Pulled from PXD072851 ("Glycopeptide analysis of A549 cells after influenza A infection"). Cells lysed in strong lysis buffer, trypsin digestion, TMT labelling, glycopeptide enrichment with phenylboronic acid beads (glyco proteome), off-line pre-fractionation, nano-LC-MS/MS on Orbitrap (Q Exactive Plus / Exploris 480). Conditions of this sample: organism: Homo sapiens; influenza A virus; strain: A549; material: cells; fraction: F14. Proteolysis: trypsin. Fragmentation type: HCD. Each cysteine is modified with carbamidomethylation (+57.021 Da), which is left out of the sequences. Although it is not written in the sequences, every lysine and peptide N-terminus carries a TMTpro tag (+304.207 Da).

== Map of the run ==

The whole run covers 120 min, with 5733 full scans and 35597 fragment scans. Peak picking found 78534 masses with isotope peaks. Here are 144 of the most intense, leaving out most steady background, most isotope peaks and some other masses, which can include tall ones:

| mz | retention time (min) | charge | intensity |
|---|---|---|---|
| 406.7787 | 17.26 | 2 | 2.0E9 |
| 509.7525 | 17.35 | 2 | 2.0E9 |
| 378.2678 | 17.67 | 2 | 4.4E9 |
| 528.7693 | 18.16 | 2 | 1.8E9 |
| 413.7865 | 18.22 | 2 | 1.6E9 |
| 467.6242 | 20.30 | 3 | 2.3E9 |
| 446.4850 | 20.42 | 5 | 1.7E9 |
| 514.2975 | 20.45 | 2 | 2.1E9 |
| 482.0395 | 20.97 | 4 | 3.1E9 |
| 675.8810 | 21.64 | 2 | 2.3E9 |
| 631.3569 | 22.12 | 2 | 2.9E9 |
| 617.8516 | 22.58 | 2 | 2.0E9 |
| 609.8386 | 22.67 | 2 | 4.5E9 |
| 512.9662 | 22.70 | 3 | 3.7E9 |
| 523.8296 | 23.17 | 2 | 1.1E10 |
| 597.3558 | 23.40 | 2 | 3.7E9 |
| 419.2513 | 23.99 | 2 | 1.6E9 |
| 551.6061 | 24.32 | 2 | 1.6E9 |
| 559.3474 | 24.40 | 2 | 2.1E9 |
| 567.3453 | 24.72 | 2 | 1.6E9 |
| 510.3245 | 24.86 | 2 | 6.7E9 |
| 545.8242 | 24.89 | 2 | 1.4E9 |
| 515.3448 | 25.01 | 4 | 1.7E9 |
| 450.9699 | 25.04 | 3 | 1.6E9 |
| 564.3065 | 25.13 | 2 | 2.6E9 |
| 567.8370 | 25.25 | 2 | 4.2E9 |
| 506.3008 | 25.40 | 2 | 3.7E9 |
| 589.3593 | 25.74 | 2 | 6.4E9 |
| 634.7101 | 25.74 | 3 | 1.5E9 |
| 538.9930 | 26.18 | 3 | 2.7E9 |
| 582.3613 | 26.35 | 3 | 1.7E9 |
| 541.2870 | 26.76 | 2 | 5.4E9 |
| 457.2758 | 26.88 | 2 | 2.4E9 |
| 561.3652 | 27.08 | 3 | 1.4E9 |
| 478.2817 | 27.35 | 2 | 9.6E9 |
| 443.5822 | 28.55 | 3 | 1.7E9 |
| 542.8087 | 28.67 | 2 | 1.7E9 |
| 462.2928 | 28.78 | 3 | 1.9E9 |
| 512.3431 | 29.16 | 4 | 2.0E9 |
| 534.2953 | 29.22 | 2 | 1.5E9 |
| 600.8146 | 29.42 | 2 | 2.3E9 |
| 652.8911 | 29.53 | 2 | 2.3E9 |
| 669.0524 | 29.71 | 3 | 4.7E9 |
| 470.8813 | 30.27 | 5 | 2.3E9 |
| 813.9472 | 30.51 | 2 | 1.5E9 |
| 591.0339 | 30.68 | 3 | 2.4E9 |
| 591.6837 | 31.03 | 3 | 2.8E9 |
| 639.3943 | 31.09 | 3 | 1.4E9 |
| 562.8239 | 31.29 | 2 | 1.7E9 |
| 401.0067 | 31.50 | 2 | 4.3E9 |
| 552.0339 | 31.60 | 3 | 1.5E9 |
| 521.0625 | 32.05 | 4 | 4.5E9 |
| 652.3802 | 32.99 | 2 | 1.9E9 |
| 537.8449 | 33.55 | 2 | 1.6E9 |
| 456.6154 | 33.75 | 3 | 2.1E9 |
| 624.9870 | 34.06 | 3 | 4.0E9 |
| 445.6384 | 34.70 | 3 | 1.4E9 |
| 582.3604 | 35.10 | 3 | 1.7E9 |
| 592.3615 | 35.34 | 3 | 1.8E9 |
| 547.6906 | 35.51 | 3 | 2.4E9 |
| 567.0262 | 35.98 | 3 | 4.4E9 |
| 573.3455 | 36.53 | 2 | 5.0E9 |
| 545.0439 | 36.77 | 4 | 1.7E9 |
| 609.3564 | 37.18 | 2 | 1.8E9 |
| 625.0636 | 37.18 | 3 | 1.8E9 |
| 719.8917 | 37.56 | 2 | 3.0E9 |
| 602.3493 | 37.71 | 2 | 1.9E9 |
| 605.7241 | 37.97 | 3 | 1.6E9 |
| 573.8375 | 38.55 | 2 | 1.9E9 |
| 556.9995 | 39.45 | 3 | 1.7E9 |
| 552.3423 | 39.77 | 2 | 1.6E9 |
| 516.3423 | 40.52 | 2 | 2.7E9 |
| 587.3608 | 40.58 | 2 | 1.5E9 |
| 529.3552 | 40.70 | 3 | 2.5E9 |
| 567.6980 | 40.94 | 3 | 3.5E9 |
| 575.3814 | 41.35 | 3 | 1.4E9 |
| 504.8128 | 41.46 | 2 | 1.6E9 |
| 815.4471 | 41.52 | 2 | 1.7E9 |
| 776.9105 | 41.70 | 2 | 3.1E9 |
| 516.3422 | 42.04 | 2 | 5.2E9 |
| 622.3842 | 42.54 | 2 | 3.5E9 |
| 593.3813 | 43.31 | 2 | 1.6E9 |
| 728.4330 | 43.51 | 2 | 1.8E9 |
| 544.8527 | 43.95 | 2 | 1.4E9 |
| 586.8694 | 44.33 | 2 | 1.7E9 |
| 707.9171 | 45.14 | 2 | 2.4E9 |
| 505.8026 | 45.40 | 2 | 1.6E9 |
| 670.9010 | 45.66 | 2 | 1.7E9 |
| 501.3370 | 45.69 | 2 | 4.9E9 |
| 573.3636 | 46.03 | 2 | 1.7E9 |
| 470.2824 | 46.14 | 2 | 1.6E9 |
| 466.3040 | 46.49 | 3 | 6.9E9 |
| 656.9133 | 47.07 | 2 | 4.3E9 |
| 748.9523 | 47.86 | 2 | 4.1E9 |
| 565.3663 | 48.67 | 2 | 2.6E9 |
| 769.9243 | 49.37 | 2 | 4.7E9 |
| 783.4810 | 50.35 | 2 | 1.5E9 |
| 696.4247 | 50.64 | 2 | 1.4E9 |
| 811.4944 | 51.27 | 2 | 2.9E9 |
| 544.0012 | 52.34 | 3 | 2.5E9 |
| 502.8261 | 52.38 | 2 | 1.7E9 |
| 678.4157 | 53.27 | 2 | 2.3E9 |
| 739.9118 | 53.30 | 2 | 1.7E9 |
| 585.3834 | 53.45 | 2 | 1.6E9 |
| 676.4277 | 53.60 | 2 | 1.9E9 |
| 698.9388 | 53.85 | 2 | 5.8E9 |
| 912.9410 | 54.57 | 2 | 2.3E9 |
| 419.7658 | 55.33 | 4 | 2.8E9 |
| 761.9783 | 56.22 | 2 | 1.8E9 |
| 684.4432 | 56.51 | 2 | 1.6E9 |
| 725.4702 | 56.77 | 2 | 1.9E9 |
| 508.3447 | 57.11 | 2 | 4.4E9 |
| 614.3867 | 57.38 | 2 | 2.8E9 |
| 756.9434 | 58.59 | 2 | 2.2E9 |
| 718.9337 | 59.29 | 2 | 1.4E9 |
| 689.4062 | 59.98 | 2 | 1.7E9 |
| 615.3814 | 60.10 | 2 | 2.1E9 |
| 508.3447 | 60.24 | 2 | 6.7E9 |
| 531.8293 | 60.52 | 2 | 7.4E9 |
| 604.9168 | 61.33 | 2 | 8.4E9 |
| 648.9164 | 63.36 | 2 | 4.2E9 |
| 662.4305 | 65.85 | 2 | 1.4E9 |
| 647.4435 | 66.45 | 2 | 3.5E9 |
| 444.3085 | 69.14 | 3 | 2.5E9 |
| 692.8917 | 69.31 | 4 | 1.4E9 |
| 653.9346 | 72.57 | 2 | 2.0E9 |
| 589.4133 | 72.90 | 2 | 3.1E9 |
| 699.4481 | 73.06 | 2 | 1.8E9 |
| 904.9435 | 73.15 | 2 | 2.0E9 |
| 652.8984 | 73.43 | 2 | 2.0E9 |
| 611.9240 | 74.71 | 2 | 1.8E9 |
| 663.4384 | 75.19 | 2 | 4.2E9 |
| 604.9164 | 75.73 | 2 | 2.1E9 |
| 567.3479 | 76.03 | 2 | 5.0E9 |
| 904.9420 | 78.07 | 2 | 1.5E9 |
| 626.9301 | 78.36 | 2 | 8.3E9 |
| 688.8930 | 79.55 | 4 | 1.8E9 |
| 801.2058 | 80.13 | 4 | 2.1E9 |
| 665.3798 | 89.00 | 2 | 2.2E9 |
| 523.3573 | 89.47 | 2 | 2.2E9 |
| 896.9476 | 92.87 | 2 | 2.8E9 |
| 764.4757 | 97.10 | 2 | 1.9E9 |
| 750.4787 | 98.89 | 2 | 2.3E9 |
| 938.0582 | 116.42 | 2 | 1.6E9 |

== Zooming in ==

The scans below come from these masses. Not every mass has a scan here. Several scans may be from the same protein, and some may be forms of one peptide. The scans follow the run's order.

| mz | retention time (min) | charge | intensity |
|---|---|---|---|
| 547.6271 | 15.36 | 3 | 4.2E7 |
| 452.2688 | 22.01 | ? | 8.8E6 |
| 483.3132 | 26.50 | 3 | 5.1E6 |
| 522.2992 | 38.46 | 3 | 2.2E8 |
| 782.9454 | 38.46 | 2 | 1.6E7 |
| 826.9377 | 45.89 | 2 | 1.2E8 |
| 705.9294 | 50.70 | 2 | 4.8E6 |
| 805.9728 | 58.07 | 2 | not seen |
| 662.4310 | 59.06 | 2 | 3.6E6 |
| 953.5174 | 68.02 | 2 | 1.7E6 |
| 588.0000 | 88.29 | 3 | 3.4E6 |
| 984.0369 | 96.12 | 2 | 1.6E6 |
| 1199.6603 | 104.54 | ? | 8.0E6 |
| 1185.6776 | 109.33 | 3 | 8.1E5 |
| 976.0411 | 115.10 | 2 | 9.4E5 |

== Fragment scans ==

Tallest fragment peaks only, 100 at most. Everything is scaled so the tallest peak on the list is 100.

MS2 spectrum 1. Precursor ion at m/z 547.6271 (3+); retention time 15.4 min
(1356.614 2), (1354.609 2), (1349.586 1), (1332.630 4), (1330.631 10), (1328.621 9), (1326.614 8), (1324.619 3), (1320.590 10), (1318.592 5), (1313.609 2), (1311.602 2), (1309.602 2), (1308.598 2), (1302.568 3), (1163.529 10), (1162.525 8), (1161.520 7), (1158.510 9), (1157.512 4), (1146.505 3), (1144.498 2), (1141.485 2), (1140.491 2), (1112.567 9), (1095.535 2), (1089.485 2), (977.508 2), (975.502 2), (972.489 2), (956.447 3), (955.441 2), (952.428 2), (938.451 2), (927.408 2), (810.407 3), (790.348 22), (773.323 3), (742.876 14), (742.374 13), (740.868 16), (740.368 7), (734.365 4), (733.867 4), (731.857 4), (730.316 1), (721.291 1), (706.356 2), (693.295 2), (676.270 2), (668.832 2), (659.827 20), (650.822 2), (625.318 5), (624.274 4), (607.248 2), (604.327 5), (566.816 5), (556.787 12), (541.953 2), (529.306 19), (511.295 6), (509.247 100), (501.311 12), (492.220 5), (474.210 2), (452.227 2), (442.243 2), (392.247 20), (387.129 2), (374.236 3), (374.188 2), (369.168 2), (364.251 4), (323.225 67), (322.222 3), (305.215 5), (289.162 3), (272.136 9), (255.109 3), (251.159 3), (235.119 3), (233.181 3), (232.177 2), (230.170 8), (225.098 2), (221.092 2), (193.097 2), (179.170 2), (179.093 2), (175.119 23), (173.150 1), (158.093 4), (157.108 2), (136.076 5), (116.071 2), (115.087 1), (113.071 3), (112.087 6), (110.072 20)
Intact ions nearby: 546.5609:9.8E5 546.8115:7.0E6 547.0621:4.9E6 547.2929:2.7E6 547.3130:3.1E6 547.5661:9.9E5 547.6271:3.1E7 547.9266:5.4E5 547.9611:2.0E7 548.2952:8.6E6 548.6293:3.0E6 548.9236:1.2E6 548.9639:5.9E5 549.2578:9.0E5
Annotation: no ion series assigned
Best candidate: unknown

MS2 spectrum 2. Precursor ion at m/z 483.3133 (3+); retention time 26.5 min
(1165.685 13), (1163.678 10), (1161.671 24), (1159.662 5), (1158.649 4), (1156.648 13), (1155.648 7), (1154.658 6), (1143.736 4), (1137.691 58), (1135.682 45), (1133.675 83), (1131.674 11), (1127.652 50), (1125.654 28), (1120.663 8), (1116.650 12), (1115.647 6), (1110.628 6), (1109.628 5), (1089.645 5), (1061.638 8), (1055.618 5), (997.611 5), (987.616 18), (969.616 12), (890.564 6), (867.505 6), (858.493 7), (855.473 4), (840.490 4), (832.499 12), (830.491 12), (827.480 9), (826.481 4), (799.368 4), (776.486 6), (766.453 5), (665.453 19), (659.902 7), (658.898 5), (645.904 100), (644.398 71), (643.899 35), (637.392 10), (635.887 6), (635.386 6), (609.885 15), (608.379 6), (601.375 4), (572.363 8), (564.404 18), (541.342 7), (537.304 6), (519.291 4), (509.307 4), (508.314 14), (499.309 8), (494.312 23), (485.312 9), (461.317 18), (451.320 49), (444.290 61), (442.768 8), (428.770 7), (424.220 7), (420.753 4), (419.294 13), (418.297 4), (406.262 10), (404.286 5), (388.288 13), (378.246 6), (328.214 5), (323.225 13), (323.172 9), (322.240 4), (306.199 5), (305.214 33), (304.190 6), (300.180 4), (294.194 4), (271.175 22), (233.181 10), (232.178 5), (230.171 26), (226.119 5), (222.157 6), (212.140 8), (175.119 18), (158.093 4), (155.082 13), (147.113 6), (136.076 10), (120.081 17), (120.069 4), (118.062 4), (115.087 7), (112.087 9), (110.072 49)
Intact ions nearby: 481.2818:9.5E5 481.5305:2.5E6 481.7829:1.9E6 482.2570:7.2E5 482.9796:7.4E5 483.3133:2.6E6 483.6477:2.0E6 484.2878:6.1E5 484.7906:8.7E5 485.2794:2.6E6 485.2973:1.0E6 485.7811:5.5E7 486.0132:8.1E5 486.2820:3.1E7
Annotation: 451.320 is y1 +K, 564.404 is y2 +I, 665.453 is y3 +T, 890.564 is y5 +PQ, 987.616 is y6 +P, 494.312 is y6²⁺, 461.317 is b1 +R, 328.214 is b3²⁺ +PP, 442.768 is b5²⁺ +QT, 997.611 is b6 +I, 499.309 is b6²⁺, 776.486 is y4-NH3, 485.312 is y6-H2O²⁺, 541.342 is b2-NH3, 271.175 is b2-NH3²⁺, 766.453 is b4-NH3, 867.505 is b5-NH3, 969.616 is a6, 112.087 is imm R-NH3, 305.214 is intact tag
Best candidate: RPPQTIK
Match probability: 99%
Source protein: GDP-D-glucose phosphorylase 1 (GDPGP1, Q6ZNW5)

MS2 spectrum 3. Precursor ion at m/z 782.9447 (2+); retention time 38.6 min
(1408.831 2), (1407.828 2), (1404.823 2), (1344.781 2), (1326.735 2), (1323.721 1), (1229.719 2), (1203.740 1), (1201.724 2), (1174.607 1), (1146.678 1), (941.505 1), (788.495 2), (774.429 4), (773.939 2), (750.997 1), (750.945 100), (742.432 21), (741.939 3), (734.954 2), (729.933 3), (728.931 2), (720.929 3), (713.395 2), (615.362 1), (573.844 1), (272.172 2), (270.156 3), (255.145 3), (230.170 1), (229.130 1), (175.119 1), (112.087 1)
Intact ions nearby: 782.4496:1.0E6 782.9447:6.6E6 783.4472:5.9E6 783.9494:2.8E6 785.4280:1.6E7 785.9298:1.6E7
Annotation: 175.119 is y1 +R, 272.172 is y2 +P, 788.495 is b4, 1146.678 is b8, 573.844 is b8²⁺, 255.145 is y2-NH3, 713.395 is y7-CH4SO, 941.505 is y9-CH4SO, 1229.719 is b9-CH4SO, 750.945 is parent-CH4SO²⁺, 773.939 is parent-H2O²⁺, 774.429 is parent-NH3²⁺, 112.087 is imm R-NH3
Best candidate: VRVELSTGM[+15.9949]PR
Match probability: 90%
Source protein: Serine/arginine-rich splicing factor 7 (SRSF7, Q16629)

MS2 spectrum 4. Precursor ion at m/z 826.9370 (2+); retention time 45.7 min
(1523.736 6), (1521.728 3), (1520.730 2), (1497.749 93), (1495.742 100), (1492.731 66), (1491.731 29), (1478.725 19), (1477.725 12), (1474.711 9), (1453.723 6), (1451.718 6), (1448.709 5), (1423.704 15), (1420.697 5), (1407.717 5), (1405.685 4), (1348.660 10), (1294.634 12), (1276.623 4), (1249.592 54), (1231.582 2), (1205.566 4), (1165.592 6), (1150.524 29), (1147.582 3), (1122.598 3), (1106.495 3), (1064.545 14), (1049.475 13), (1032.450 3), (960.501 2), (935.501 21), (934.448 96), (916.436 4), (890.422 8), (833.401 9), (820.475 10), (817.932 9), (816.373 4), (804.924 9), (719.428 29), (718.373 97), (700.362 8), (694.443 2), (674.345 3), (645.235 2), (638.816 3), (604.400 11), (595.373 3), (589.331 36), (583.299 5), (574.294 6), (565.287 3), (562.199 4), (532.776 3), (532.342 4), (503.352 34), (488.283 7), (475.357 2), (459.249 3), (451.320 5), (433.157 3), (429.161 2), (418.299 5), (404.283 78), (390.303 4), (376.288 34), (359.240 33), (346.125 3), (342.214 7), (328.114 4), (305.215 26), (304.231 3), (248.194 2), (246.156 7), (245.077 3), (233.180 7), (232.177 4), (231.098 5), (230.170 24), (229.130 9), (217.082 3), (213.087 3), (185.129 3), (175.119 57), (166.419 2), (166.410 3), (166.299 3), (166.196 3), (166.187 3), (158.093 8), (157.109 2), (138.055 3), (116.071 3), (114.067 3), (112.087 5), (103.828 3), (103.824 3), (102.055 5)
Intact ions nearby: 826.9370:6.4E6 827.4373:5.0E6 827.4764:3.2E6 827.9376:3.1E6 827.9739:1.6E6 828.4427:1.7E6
Annotation: 175.119 is y1 +R, 246.156 is y2 +A, 359.240 is y3 +L, 488.283 is y4 +E, 589.331 is y5 +T, 718.373 is y6 +E, 833.401 is y7 +D, 934.448 is y8 +T, 1049.475 is y9 +D, 1150.524 is y10 +T, 1249.592 is y11 +V, 404.283 is b1 +V, 503.352 is b2 +V, 604.400 is b3 +T, 719.428 is b4 +D, 820.475 is b5 +T, 935.501 is b6 +D, 1064.545 is b7 +E, 1165.592 is b8 +T, 1294.634 is b9 +E, 1407.717 is b10 +L, 157.109 is y1-H2O, 158.093 is y1-NH3, 229.130 is y2-NH3, 342.214 is y3-NH3, 700.362 is y6-H2O, 816.373 is y7-NH3, 916.436 is y8-H2O, 1032.450 is y9-NH3, 1231.582 is y11-H2O, 1147.582 is b8-H2O, 1276.623 is b9-H2O, 376.288 is a1, 475.357 is a2, 817.932 is parent-H2O²⁺, 185.129 is internal LA, 213.087 is internal ET-H2O, 217.082 is internal TD, 231.098 is internal ET, 245.077 is internal DE, 328.114 is internal TDE-H2O, 346.125 is internal TDE, 433.157 is internal TDTD, 102.055 is imm E, 112.087 is imm R-NH3, 305.215 is intact tag
Best candidate: VVTDTDETELAR
Match probability: 99%
Source protein: Eukaryotic translation initiation factor 2 subunit 1 (EIF2S1, P05198)

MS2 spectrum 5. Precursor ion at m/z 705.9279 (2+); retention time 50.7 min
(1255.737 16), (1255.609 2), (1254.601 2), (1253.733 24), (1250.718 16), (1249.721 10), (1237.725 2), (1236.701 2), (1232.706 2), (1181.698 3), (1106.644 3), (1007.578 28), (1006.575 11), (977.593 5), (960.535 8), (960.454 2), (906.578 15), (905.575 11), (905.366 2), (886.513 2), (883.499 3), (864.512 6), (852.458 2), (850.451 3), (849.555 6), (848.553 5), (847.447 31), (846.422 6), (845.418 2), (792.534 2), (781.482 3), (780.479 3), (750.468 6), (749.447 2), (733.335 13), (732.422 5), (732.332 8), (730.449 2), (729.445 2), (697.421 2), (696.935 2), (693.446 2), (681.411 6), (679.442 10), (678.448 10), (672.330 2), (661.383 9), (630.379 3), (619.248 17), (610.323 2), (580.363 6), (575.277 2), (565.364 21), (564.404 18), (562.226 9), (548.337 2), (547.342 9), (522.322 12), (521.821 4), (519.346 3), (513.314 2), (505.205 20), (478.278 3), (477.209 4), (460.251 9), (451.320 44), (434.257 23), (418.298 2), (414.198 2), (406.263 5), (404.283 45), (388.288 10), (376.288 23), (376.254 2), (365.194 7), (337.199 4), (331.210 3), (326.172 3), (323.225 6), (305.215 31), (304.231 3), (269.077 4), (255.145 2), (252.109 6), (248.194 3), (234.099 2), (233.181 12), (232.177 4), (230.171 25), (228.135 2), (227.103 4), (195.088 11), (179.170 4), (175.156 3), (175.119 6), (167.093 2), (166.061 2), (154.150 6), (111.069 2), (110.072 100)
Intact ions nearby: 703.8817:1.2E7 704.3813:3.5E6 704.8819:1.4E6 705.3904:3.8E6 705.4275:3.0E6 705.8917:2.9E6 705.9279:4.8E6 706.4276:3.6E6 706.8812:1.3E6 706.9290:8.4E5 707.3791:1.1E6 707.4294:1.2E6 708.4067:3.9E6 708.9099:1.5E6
Annotation: 451.320 is y1 +K, 564.404 is y2 +I, 750.468 is y4 +AD, 864.512 is y5 +N, 977.593 is y6 +I, 434.257 is b1 +E, 547.342 is b2 +I, 661.383 is b3 +N, 732.422 is b4 +A, 847.447 is b5 +D, 960.535 is b6 +I, 406.263 is a1, 519.346 is a2, 414.198 is internal INAD, 305.215 is intact tag
Best candidate: EINADIK
Match probability: 99%
Source protein: Cancer/testis antigen family 45 member A1 (CT45A1, Q5HYN5) (or a close relative)

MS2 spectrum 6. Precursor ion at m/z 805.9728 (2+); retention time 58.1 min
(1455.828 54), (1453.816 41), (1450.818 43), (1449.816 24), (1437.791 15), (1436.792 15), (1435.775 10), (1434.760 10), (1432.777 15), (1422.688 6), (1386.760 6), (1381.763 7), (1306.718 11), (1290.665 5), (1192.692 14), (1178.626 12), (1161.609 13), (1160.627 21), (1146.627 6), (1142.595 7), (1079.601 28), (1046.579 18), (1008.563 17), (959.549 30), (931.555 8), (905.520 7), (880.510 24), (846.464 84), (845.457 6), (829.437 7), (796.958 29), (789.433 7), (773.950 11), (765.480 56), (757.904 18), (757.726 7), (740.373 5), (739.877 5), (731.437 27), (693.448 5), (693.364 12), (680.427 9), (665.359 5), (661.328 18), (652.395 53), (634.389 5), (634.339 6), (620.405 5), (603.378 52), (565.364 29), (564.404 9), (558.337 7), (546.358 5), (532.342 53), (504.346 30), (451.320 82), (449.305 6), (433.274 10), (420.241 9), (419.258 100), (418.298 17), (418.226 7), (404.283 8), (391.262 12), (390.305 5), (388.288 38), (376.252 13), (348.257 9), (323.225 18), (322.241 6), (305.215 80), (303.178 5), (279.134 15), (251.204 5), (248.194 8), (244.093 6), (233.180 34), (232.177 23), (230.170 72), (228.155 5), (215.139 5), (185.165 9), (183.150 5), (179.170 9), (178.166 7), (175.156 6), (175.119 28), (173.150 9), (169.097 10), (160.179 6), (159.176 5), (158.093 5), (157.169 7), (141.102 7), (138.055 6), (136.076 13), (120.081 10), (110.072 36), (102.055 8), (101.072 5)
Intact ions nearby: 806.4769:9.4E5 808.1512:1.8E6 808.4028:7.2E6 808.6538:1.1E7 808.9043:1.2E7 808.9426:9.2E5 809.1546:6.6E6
Annotation: 451.320 is y1 +K, 565.364 is y2 +N, 652.395 is y3 +S, 765.480 is y4 +L, 880.510 is y5 +D, 1008.563 is y6 +Q, 1079.601 is y7 +A, 1192.692 is y8 +I, 419.258 is b1 +N, 532.342 is b2 +I, 603.378 is b3 +A, 731.437 is b4 +Q, 846.464 is b5 +D, 959.549 is b6 +L, 1046.579 is b7 +S, 1160.627 is b8 +N, 634.389 is y3-H2O, 829.437 is b5-NH3, 391.262 is a1, 504.346 is a2, 931.555 is a6, 244.093 is internal QD, 101.072 is imm Q, 305.215 is intact tag
Best candidate: NIAQDLSNK
Match probability: 99%
Source protein: Ubiquitin-associated protein 2 (UBAP2, Q5T6F2)

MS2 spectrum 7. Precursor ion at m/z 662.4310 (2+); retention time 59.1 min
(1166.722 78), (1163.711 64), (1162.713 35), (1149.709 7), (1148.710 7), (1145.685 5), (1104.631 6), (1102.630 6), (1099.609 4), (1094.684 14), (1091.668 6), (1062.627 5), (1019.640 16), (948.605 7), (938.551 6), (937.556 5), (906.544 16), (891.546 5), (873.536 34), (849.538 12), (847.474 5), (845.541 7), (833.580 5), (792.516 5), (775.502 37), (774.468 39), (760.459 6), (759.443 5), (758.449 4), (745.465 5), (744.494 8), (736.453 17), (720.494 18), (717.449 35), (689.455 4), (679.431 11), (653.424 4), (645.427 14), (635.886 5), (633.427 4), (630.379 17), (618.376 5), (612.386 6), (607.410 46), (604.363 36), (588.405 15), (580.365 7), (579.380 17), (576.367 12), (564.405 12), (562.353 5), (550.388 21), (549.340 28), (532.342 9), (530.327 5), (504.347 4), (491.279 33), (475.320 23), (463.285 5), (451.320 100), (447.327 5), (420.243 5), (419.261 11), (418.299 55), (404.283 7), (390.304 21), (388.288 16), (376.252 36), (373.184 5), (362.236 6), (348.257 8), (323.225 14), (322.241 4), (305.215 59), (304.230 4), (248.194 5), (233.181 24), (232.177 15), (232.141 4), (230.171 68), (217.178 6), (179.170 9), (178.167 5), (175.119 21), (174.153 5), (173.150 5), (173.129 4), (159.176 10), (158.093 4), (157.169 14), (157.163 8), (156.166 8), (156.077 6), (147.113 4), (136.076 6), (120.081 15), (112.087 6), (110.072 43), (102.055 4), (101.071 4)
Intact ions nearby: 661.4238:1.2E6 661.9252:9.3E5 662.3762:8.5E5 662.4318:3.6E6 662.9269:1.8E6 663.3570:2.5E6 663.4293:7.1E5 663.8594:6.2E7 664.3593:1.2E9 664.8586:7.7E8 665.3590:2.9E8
Annotation: 451.320 is y1 +K, 550.388 is y2 +V, 607.410 is y3 +G, 720.494 is y4 +L, 849.538 is y5 +E, 948.605 is y6 +V, 376.252 is b1 +A, 475.320 is b2 +V, 604.363 is b3 +E, 717.449 is b4 +L, 774.468 is b5 +G, 873.536 is b6 +V, 348.257 is a1, 447.327 is a2, 576.367 is a3, 689.455 is a4, 845.541 is a6, 653.424 is parent-H2O²⁺, 102.055 is imm E, 305.215 is intact tag
Best candidate: AVELGVK
Match probability: 35%
Competing matches: AVEIGVK, 35%; AVLGEVK, 15%
Source protein: Mannosyl-oligosaccharide 1,2-alpha-mannosidase IA (MAN1A1, P33908) (or a close relative), if the peptide is right

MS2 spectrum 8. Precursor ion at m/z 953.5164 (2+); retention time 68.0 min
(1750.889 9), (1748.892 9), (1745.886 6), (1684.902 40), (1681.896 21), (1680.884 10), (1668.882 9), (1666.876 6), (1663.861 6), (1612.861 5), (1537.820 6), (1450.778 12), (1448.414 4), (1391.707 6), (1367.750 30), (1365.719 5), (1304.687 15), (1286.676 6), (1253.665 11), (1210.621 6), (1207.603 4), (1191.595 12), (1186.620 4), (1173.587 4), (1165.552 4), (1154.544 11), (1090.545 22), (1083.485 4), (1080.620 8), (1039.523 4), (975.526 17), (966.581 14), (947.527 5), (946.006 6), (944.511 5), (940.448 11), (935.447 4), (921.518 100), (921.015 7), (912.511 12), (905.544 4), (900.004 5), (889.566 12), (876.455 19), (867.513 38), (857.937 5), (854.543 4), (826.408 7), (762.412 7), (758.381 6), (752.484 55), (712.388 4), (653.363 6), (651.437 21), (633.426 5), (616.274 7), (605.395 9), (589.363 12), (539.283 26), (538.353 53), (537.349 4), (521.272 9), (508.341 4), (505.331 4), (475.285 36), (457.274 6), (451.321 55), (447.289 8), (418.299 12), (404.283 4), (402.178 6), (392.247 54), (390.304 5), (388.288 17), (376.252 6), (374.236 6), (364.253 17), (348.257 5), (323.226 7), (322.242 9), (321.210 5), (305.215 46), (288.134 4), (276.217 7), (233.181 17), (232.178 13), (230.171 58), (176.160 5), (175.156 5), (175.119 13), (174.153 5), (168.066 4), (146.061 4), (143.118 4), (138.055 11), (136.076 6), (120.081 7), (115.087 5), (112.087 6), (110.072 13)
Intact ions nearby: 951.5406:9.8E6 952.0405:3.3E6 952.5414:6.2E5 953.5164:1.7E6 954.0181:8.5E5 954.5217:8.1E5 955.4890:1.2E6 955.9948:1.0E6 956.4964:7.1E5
Annotation: 451.321 is y1 +K, 538.353 is y2 +S, 651.437 is y3 +L, 752.484 is y4 +T, 867.513 is y5 +D, 966.581 is y6 +V, 1080.620 is y7 +N, 1367.750 is y9 +PW[+3.9949], 392.247 is b1 +S, 539.283 is b2 +M[+15.9949], 826.408 is b4 +PW[+3.9949], 940.448 is b5 +N, 1039.523 is b6 +V, 1154.544 is b7 +D, 633.426 is y3-H2O, 475.285 is y6-NH3²⁺, 1253.665 is y8-NH3, 521.272 is b2-H2O, 762.412 is b4-CH4SO, 876.455 is b5-CH4SO, 975.526 is b6-CH4SO, 1090.545 is b7-CH4SO, 1191.595 is b8-CH4SO, 1304.687 is b9-CH4SO, 1391.707 is b10-CH4SO, 364.253 is a1, 921.518 is parent-CH4SO²⁺, 944.511 is parent-H2O²⁺, 402.178 is internal PW[+3.9949]N, 616.274 is internal PW[+3.9949]NVD, 305.215 is intact tag
Best candidate: SM[+15.9949]PW[+3.9949]NVDTLSK
Match probability: 90%
Source protein: Hsp90 co-chaperone Cdc37 (CDC37, Q16543)

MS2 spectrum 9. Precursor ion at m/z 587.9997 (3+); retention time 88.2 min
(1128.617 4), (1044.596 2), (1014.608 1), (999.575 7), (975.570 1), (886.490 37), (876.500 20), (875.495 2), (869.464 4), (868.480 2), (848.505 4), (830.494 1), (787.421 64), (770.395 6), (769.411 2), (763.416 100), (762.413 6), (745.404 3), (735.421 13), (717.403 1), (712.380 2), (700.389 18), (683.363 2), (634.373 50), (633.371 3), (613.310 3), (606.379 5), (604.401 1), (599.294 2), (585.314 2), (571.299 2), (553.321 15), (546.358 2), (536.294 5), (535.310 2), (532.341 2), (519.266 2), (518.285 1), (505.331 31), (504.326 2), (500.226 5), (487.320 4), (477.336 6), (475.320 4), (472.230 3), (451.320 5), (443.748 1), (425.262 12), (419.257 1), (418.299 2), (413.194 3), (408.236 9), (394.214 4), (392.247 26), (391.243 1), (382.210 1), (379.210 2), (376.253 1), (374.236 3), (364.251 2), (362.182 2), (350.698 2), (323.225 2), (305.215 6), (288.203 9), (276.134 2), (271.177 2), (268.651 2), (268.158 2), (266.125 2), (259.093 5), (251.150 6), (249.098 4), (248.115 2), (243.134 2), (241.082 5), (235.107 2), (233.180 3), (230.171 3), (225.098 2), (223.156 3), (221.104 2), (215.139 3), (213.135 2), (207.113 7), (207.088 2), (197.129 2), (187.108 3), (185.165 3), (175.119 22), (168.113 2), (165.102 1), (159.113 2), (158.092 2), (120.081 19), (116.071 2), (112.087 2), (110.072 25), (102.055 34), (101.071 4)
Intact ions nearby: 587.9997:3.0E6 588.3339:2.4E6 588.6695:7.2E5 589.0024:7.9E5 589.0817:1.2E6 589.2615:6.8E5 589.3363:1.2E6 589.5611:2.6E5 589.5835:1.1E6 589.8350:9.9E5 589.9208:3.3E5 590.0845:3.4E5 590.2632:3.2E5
Annotation: 175.119 is y1 +R, 288.203 is y2 +L, 425.262 is y3 +H, 213.135 is y3²⁺, 553.321 is y4 +Q, 700.389 is y5 +F, 350.698 is y5²⁺, 787.421 is y6 +S, 394.214 is y6²⁺, 886.490 is y7 +V, 443.748 is y7²⁺, 999.575 is y8 +I, 1128.617 is y9 +E, 392.247 is b1 +S, 505.331 is b2 +I, 634.373 is b3 +E, 763.416 is b4 +E, 876.500 is b5 +I, 975.570 is b6 +V, 158.092 is y1-NH3, 271.177 is y2-NH3, 408.236 is y3-NH3, 535.310 is y4-H2O, 536.294 is y4-NH3, 268.651 is y4-NH3²⁺, 683.363 is y5-NH3, 769.411 is y6-H2O, 770.395 is y6-NH3, 868.480 is y7-H2O, 869.464 is y7-NH3, 487.320 is b2-H2O, 745.404 is b4-H2O, 1044.596 is b7-H2O, 364.251 is a1, 477.336 is a2, 606.379 is a3, 735.421 is a4, 848.505 is a5, 159.113 is internal VS-CO, 187.108 is internal VS, 207.113 is internal SF-CO, 215.139 is internal IE-CO, 223.156 is internal HL-CO, 235.107 is internal SF, 241.082 is internal EE-H2O, 243.134 is internal IE, 251.150 is internal HL, 259.093 is internal EE, 266.125 is internal QH, 276.134 is internal FQ, 379.210 is internal QHL, 413.194 is internal FQH, 500.226 is internal SFQH, 101.071 is imm Q, 102.055 is imm E, 110.072 is imm H, 112.087 is imm R-NH3, 120.081 is imm F, 305.215 is intact tag
Best candidate: SIEEIVSFQHLR
Match probability: 99%
Source protein: Volume-regulated anion channel subunit LRRC8C (LRRC8C, Q8TDW0)

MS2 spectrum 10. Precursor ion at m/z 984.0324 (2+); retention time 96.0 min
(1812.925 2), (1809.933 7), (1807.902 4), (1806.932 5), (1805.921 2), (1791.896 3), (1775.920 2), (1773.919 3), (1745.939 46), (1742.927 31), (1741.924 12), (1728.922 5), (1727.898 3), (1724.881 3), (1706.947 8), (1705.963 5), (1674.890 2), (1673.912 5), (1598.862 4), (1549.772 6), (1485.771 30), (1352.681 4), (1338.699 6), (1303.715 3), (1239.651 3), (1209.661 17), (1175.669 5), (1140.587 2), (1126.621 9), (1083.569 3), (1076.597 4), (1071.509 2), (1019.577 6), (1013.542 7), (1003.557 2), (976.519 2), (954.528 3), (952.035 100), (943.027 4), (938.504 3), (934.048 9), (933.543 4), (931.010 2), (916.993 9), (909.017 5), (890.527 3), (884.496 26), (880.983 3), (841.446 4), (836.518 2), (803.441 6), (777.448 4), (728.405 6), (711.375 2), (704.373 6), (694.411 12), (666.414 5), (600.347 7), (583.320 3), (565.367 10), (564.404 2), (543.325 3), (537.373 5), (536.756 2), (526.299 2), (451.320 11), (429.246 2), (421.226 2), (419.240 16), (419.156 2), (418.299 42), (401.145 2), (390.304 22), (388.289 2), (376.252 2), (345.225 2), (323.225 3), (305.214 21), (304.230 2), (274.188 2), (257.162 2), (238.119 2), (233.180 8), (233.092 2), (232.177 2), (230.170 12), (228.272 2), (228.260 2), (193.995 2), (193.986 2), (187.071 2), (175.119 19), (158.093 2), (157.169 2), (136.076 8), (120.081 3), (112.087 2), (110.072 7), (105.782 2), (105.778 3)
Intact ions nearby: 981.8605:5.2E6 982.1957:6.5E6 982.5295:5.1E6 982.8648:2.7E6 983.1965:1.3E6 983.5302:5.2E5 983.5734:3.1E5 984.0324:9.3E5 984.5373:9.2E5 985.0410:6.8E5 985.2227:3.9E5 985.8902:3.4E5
Annotation: 175.119 is y1 +R, 274.188 is y2 +V, 345.225 is y3 +A, 543.325 is y5 +PT, 600.347 is y6 +G, 728.405 is y7 +Q, 884.496 is y9 +GV, 1013.542 is y10 +E, 1126.621 is y11 +L, 1549.772 is y14 +FEM[+15.9949], 418.299 is b1 +I, 565.367 is b2 +F, 694.411 is b3 +E, 841.446 is b4 +M[+15.9949], 954.528 is b5 +L, 1083.569 is b6 +E, 1140.587 is b7 +G, 1239.651 is b8 +V, 158.093 is y1-NH3, 257.162 is y2-NH3, 429.246 is y4-NH3, 526.299 is y5-NH3, 583.320 is y6-NH3, 711.375 is y7-NH3, 1209.661 is y12-CH4SO, 1338.699 is y13-CH4SO, 1485.771 is y14-CH4SO, 777.448 is b4-CH4SO, 890.527 is b5-CH4SO, 1019.577 is b6-CH4SO, 1076.597 is b7-CH4SO, 1175.669 is b8-CH4SO, 1303.715 is b9-CH4SO, 1775.920 is b14-NH3, 390.304 is a1, 537.373 is a2, 666.414 is a3, 952.035 is parent-CH4SO²⁺, 112.087 is imm R-NH3, 120.081 is imm F, 305.214 is intact tag
Best candidate: IFEM[+15.9949]LEGVQGPTAVR
Match probability: 99%
Source protein: Cancer/testis antigen family 45 member A1 (CT45A1, Q5HYN5) (or a close relative)

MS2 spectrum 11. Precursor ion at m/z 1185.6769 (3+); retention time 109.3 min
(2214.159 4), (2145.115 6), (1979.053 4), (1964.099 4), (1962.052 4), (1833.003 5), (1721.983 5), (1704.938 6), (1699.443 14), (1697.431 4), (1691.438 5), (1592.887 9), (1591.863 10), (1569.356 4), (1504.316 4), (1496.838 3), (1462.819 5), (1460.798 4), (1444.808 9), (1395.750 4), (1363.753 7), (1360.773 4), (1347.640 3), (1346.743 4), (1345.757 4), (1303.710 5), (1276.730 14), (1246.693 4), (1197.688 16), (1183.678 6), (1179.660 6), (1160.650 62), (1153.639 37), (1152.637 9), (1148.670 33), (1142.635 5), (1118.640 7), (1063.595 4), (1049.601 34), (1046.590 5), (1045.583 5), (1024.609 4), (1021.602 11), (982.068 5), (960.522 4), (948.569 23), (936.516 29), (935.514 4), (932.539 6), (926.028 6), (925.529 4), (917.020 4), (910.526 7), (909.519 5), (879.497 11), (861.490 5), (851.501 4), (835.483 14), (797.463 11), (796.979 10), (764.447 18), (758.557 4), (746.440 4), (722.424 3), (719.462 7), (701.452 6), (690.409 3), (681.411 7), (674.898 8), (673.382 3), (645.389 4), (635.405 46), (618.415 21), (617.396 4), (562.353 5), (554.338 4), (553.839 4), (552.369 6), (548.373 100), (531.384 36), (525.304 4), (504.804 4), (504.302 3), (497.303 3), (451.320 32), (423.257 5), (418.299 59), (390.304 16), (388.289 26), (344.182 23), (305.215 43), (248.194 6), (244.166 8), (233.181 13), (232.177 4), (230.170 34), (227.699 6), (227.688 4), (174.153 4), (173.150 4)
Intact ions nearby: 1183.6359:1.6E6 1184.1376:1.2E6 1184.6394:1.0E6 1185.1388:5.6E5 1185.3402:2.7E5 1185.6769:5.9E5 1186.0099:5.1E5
Annotation: 451.320 is y1 +K, 548.373 is y2 +P, 635.405 is y3 +S, 764.447 is y4 +E, 835.483 is y5 +A, 948.569 is y6 +L, 1063.595 is y7 +D, 1160.650 is y8 +P, 796.979 is y9²⁺ +K, 1721.983 is y10 +E, 861.490 is y10²⁺, 925.529 is y11²⁺ +Q, 982.068 is y12²⁺ +L, 1046.590 is y13²⁺ +E, 418.299 is b1 +L, 531.384 is b2 +L, 618.415 is b3 +S, 719.462 is b4 +T, 879.497 is b5 +C, 936.516 is b6 +G, 1049.601 is b7 +L, 1148.670 is b8 +V, 1276.730 is b9 +Q, 1363.753 is b10 +S, 1462.819 is b11 +V, 1591.863 is b12 +E, 1704.938 is b13 +L, 1833.003 is b14 +Q, 1962.052 is b15 +E, 1197.688 is b16²⁺ +K, 1303.710 is b18²⁺ +PD, 617.396 is y3-H2O, 746.440 is y4-H2O, 1045.583 is y7-H2O, 1142.635 is y8-H2O, 917.020 is y11-NH3²⁺, 701.452 is b4-H2O, 1345.757 is b10-H2O, 1346.743 is b10-NH3, 1444.808 is b11-H2O, 390.304 is a1, 851.501 is a5, 1021.602 is a7, 1179.660 is parent-NH3³⁺, 562.353 is internal EK, 645.389 is internal KPD, 690.409 is internal QEK, 305.215 is intact tag, 926.028 is y11²⁺ iso1
Best candidate: LLSTCGLVQSVELQEKPDLAESPK at M+1
Match probability: 99%
Source protein: Ribosomal RNA-processing protein 7 homolog A (RRP7A, Q9Y3A4)

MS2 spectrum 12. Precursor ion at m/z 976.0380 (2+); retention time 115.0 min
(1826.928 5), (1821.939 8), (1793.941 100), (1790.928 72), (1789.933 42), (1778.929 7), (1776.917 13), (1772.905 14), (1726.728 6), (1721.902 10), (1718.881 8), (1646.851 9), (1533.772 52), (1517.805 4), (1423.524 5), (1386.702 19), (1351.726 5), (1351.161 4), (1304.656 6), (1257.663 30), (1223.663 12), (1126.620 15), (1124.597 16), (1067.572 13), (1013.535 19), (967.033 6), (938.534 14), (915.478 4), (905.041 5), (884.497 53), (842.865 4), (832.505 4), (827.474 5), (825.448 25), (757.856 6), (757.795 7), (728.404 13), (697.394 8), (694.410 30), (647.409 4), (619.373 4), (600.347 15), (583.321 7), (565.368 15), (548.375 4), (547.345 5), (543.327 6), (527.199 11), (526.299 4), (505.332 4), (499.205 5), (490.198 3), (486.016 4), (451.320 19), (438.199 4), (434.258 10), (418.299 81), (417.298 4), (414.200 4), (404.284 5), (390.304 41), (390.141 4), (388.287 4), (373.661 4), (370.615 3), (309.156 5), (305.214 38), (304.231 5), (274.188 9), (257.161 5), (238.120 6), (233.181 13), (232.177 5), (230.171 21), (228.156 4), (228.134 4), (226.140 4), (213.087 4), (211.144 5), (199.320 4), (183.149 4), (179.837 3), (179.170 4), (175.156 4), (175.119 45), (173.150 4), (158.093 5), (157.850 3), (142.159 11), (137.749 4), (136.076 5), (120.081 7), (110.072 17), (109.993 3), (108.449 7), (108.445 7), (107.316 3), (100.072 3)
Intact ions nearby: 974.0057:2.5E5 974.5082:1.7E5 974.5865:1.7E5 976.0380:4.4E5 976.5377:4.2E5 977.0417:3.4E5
Compared with scan 10, the neutral mass is about 15.99 Da lighter. Recurring here: that scan's y1, y2, y5, y6, y7, y9, y10 and y11. Moved by the same mass: that scan's b4 to 825.448, b5 to 938.534, b6 to 1067.572, b7 to 1124.597, b8 to 1223.663.
Annotation: 175.119 is y1 +R, 274.188 is y2 +V, 543.327 is y5 +PTA, 600.347 is y6 +G, 728.404 is y7 +Q, 827.474 is y8 +V, 884.497 is y9 +G, 1013.535 is y10 +E, 1126.620 is y11 +L, 1257.663 is y12 +M, 1386.702 is y13 +E, 1533.772 is y14 +F, 418.299 is b1 +I, 565.368 is b2 +F, 694.410 is b3 +E, 825.448 is b4 +M, 938.534 is b5 +L, 1067.572 is b6 +E, 1124.597 is b7 +G, 1223.663 is b8 +V, 1351.726 is b9 +Q, 158.093 is y1-NH3, 257.161 is y2-NH3, 526.299 is y5-NH3, 583.321 is y6-NH3, 390.304 is a1, 967.033 is parent-H2O²⁺, 228.134 is internal VQ, 414.200 is internal EGVQ, 120.081 is imm F, 305.214 is intact tag
Best candidate: IFEMLEGVQGPTAVR
Match probability: 99%
Source protein: Cancer/testis antigen family 45 member A1 (CT45A1, Q5HYN5) (or a close relative)

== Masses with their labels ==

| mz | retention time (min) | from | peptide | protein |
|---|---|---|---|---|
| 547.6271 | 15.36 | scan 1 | unknown | - |
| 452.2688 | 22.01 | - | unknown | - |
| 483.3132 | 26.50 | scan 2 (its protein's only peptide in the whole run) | RPPQTIK | GDPGP1 (rests on one peptide) |
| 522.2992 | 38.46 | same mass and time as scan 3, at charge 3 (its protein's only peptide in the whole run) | VRVELSTGM[+15.9949]PR | SRSF7 (rests on one peptide) |
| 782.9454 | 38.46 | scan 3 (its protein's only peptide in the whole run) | VRVELSTGM[+15.9949]PR | SRSF7 (rests on one peptide) |
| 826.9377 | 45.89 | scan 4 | VVTDTDETELAR | EIF2S1 |
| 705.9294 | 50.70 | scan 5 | EINADIK | CT45A1 (or a close relative) |
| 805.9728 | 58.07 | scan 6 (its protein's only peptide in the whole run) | NIAQDLSNK | UBAP2 (rests on one peptide) |
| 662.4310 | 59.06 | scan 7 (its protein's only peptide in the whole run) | AVELGVK (only a guess) | MAN1A1 (or a close relative), if the peptide is right (rests on one peptide) |
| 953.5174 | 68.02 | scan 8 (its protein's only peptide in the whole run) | SM[+15.9949]PW[+3.9949]NVDTLSK | CDC37 (rests on one peptide) |
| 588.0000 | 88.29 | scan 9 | SIEEIVSFQHLR | LRRC8C |
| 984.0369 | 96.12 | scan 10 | IFEM[+15.9949]LEGVQGPTAVR | CT45A1 (or a close relative) |
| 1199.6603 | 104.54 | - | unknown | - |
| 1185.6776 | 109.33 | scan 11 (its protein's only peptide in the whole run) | LLSTCGLVQSVELQEKPDLAESPK at M+1 | RRP7A (rests on one peptide) |
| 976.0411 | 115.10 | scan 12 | IFEMLEGVQGPTAVR | CT45A1 (or a close relative) |

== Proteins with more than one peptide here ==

- Scans 5, 10 and 12: 2 peptides of Cancer/testis antigen family 45 member A1 (CT45A1, Q5HYN5). These scans cover residues 121-127 and 144-158 of its 189 residues. Each could also come from a close relative.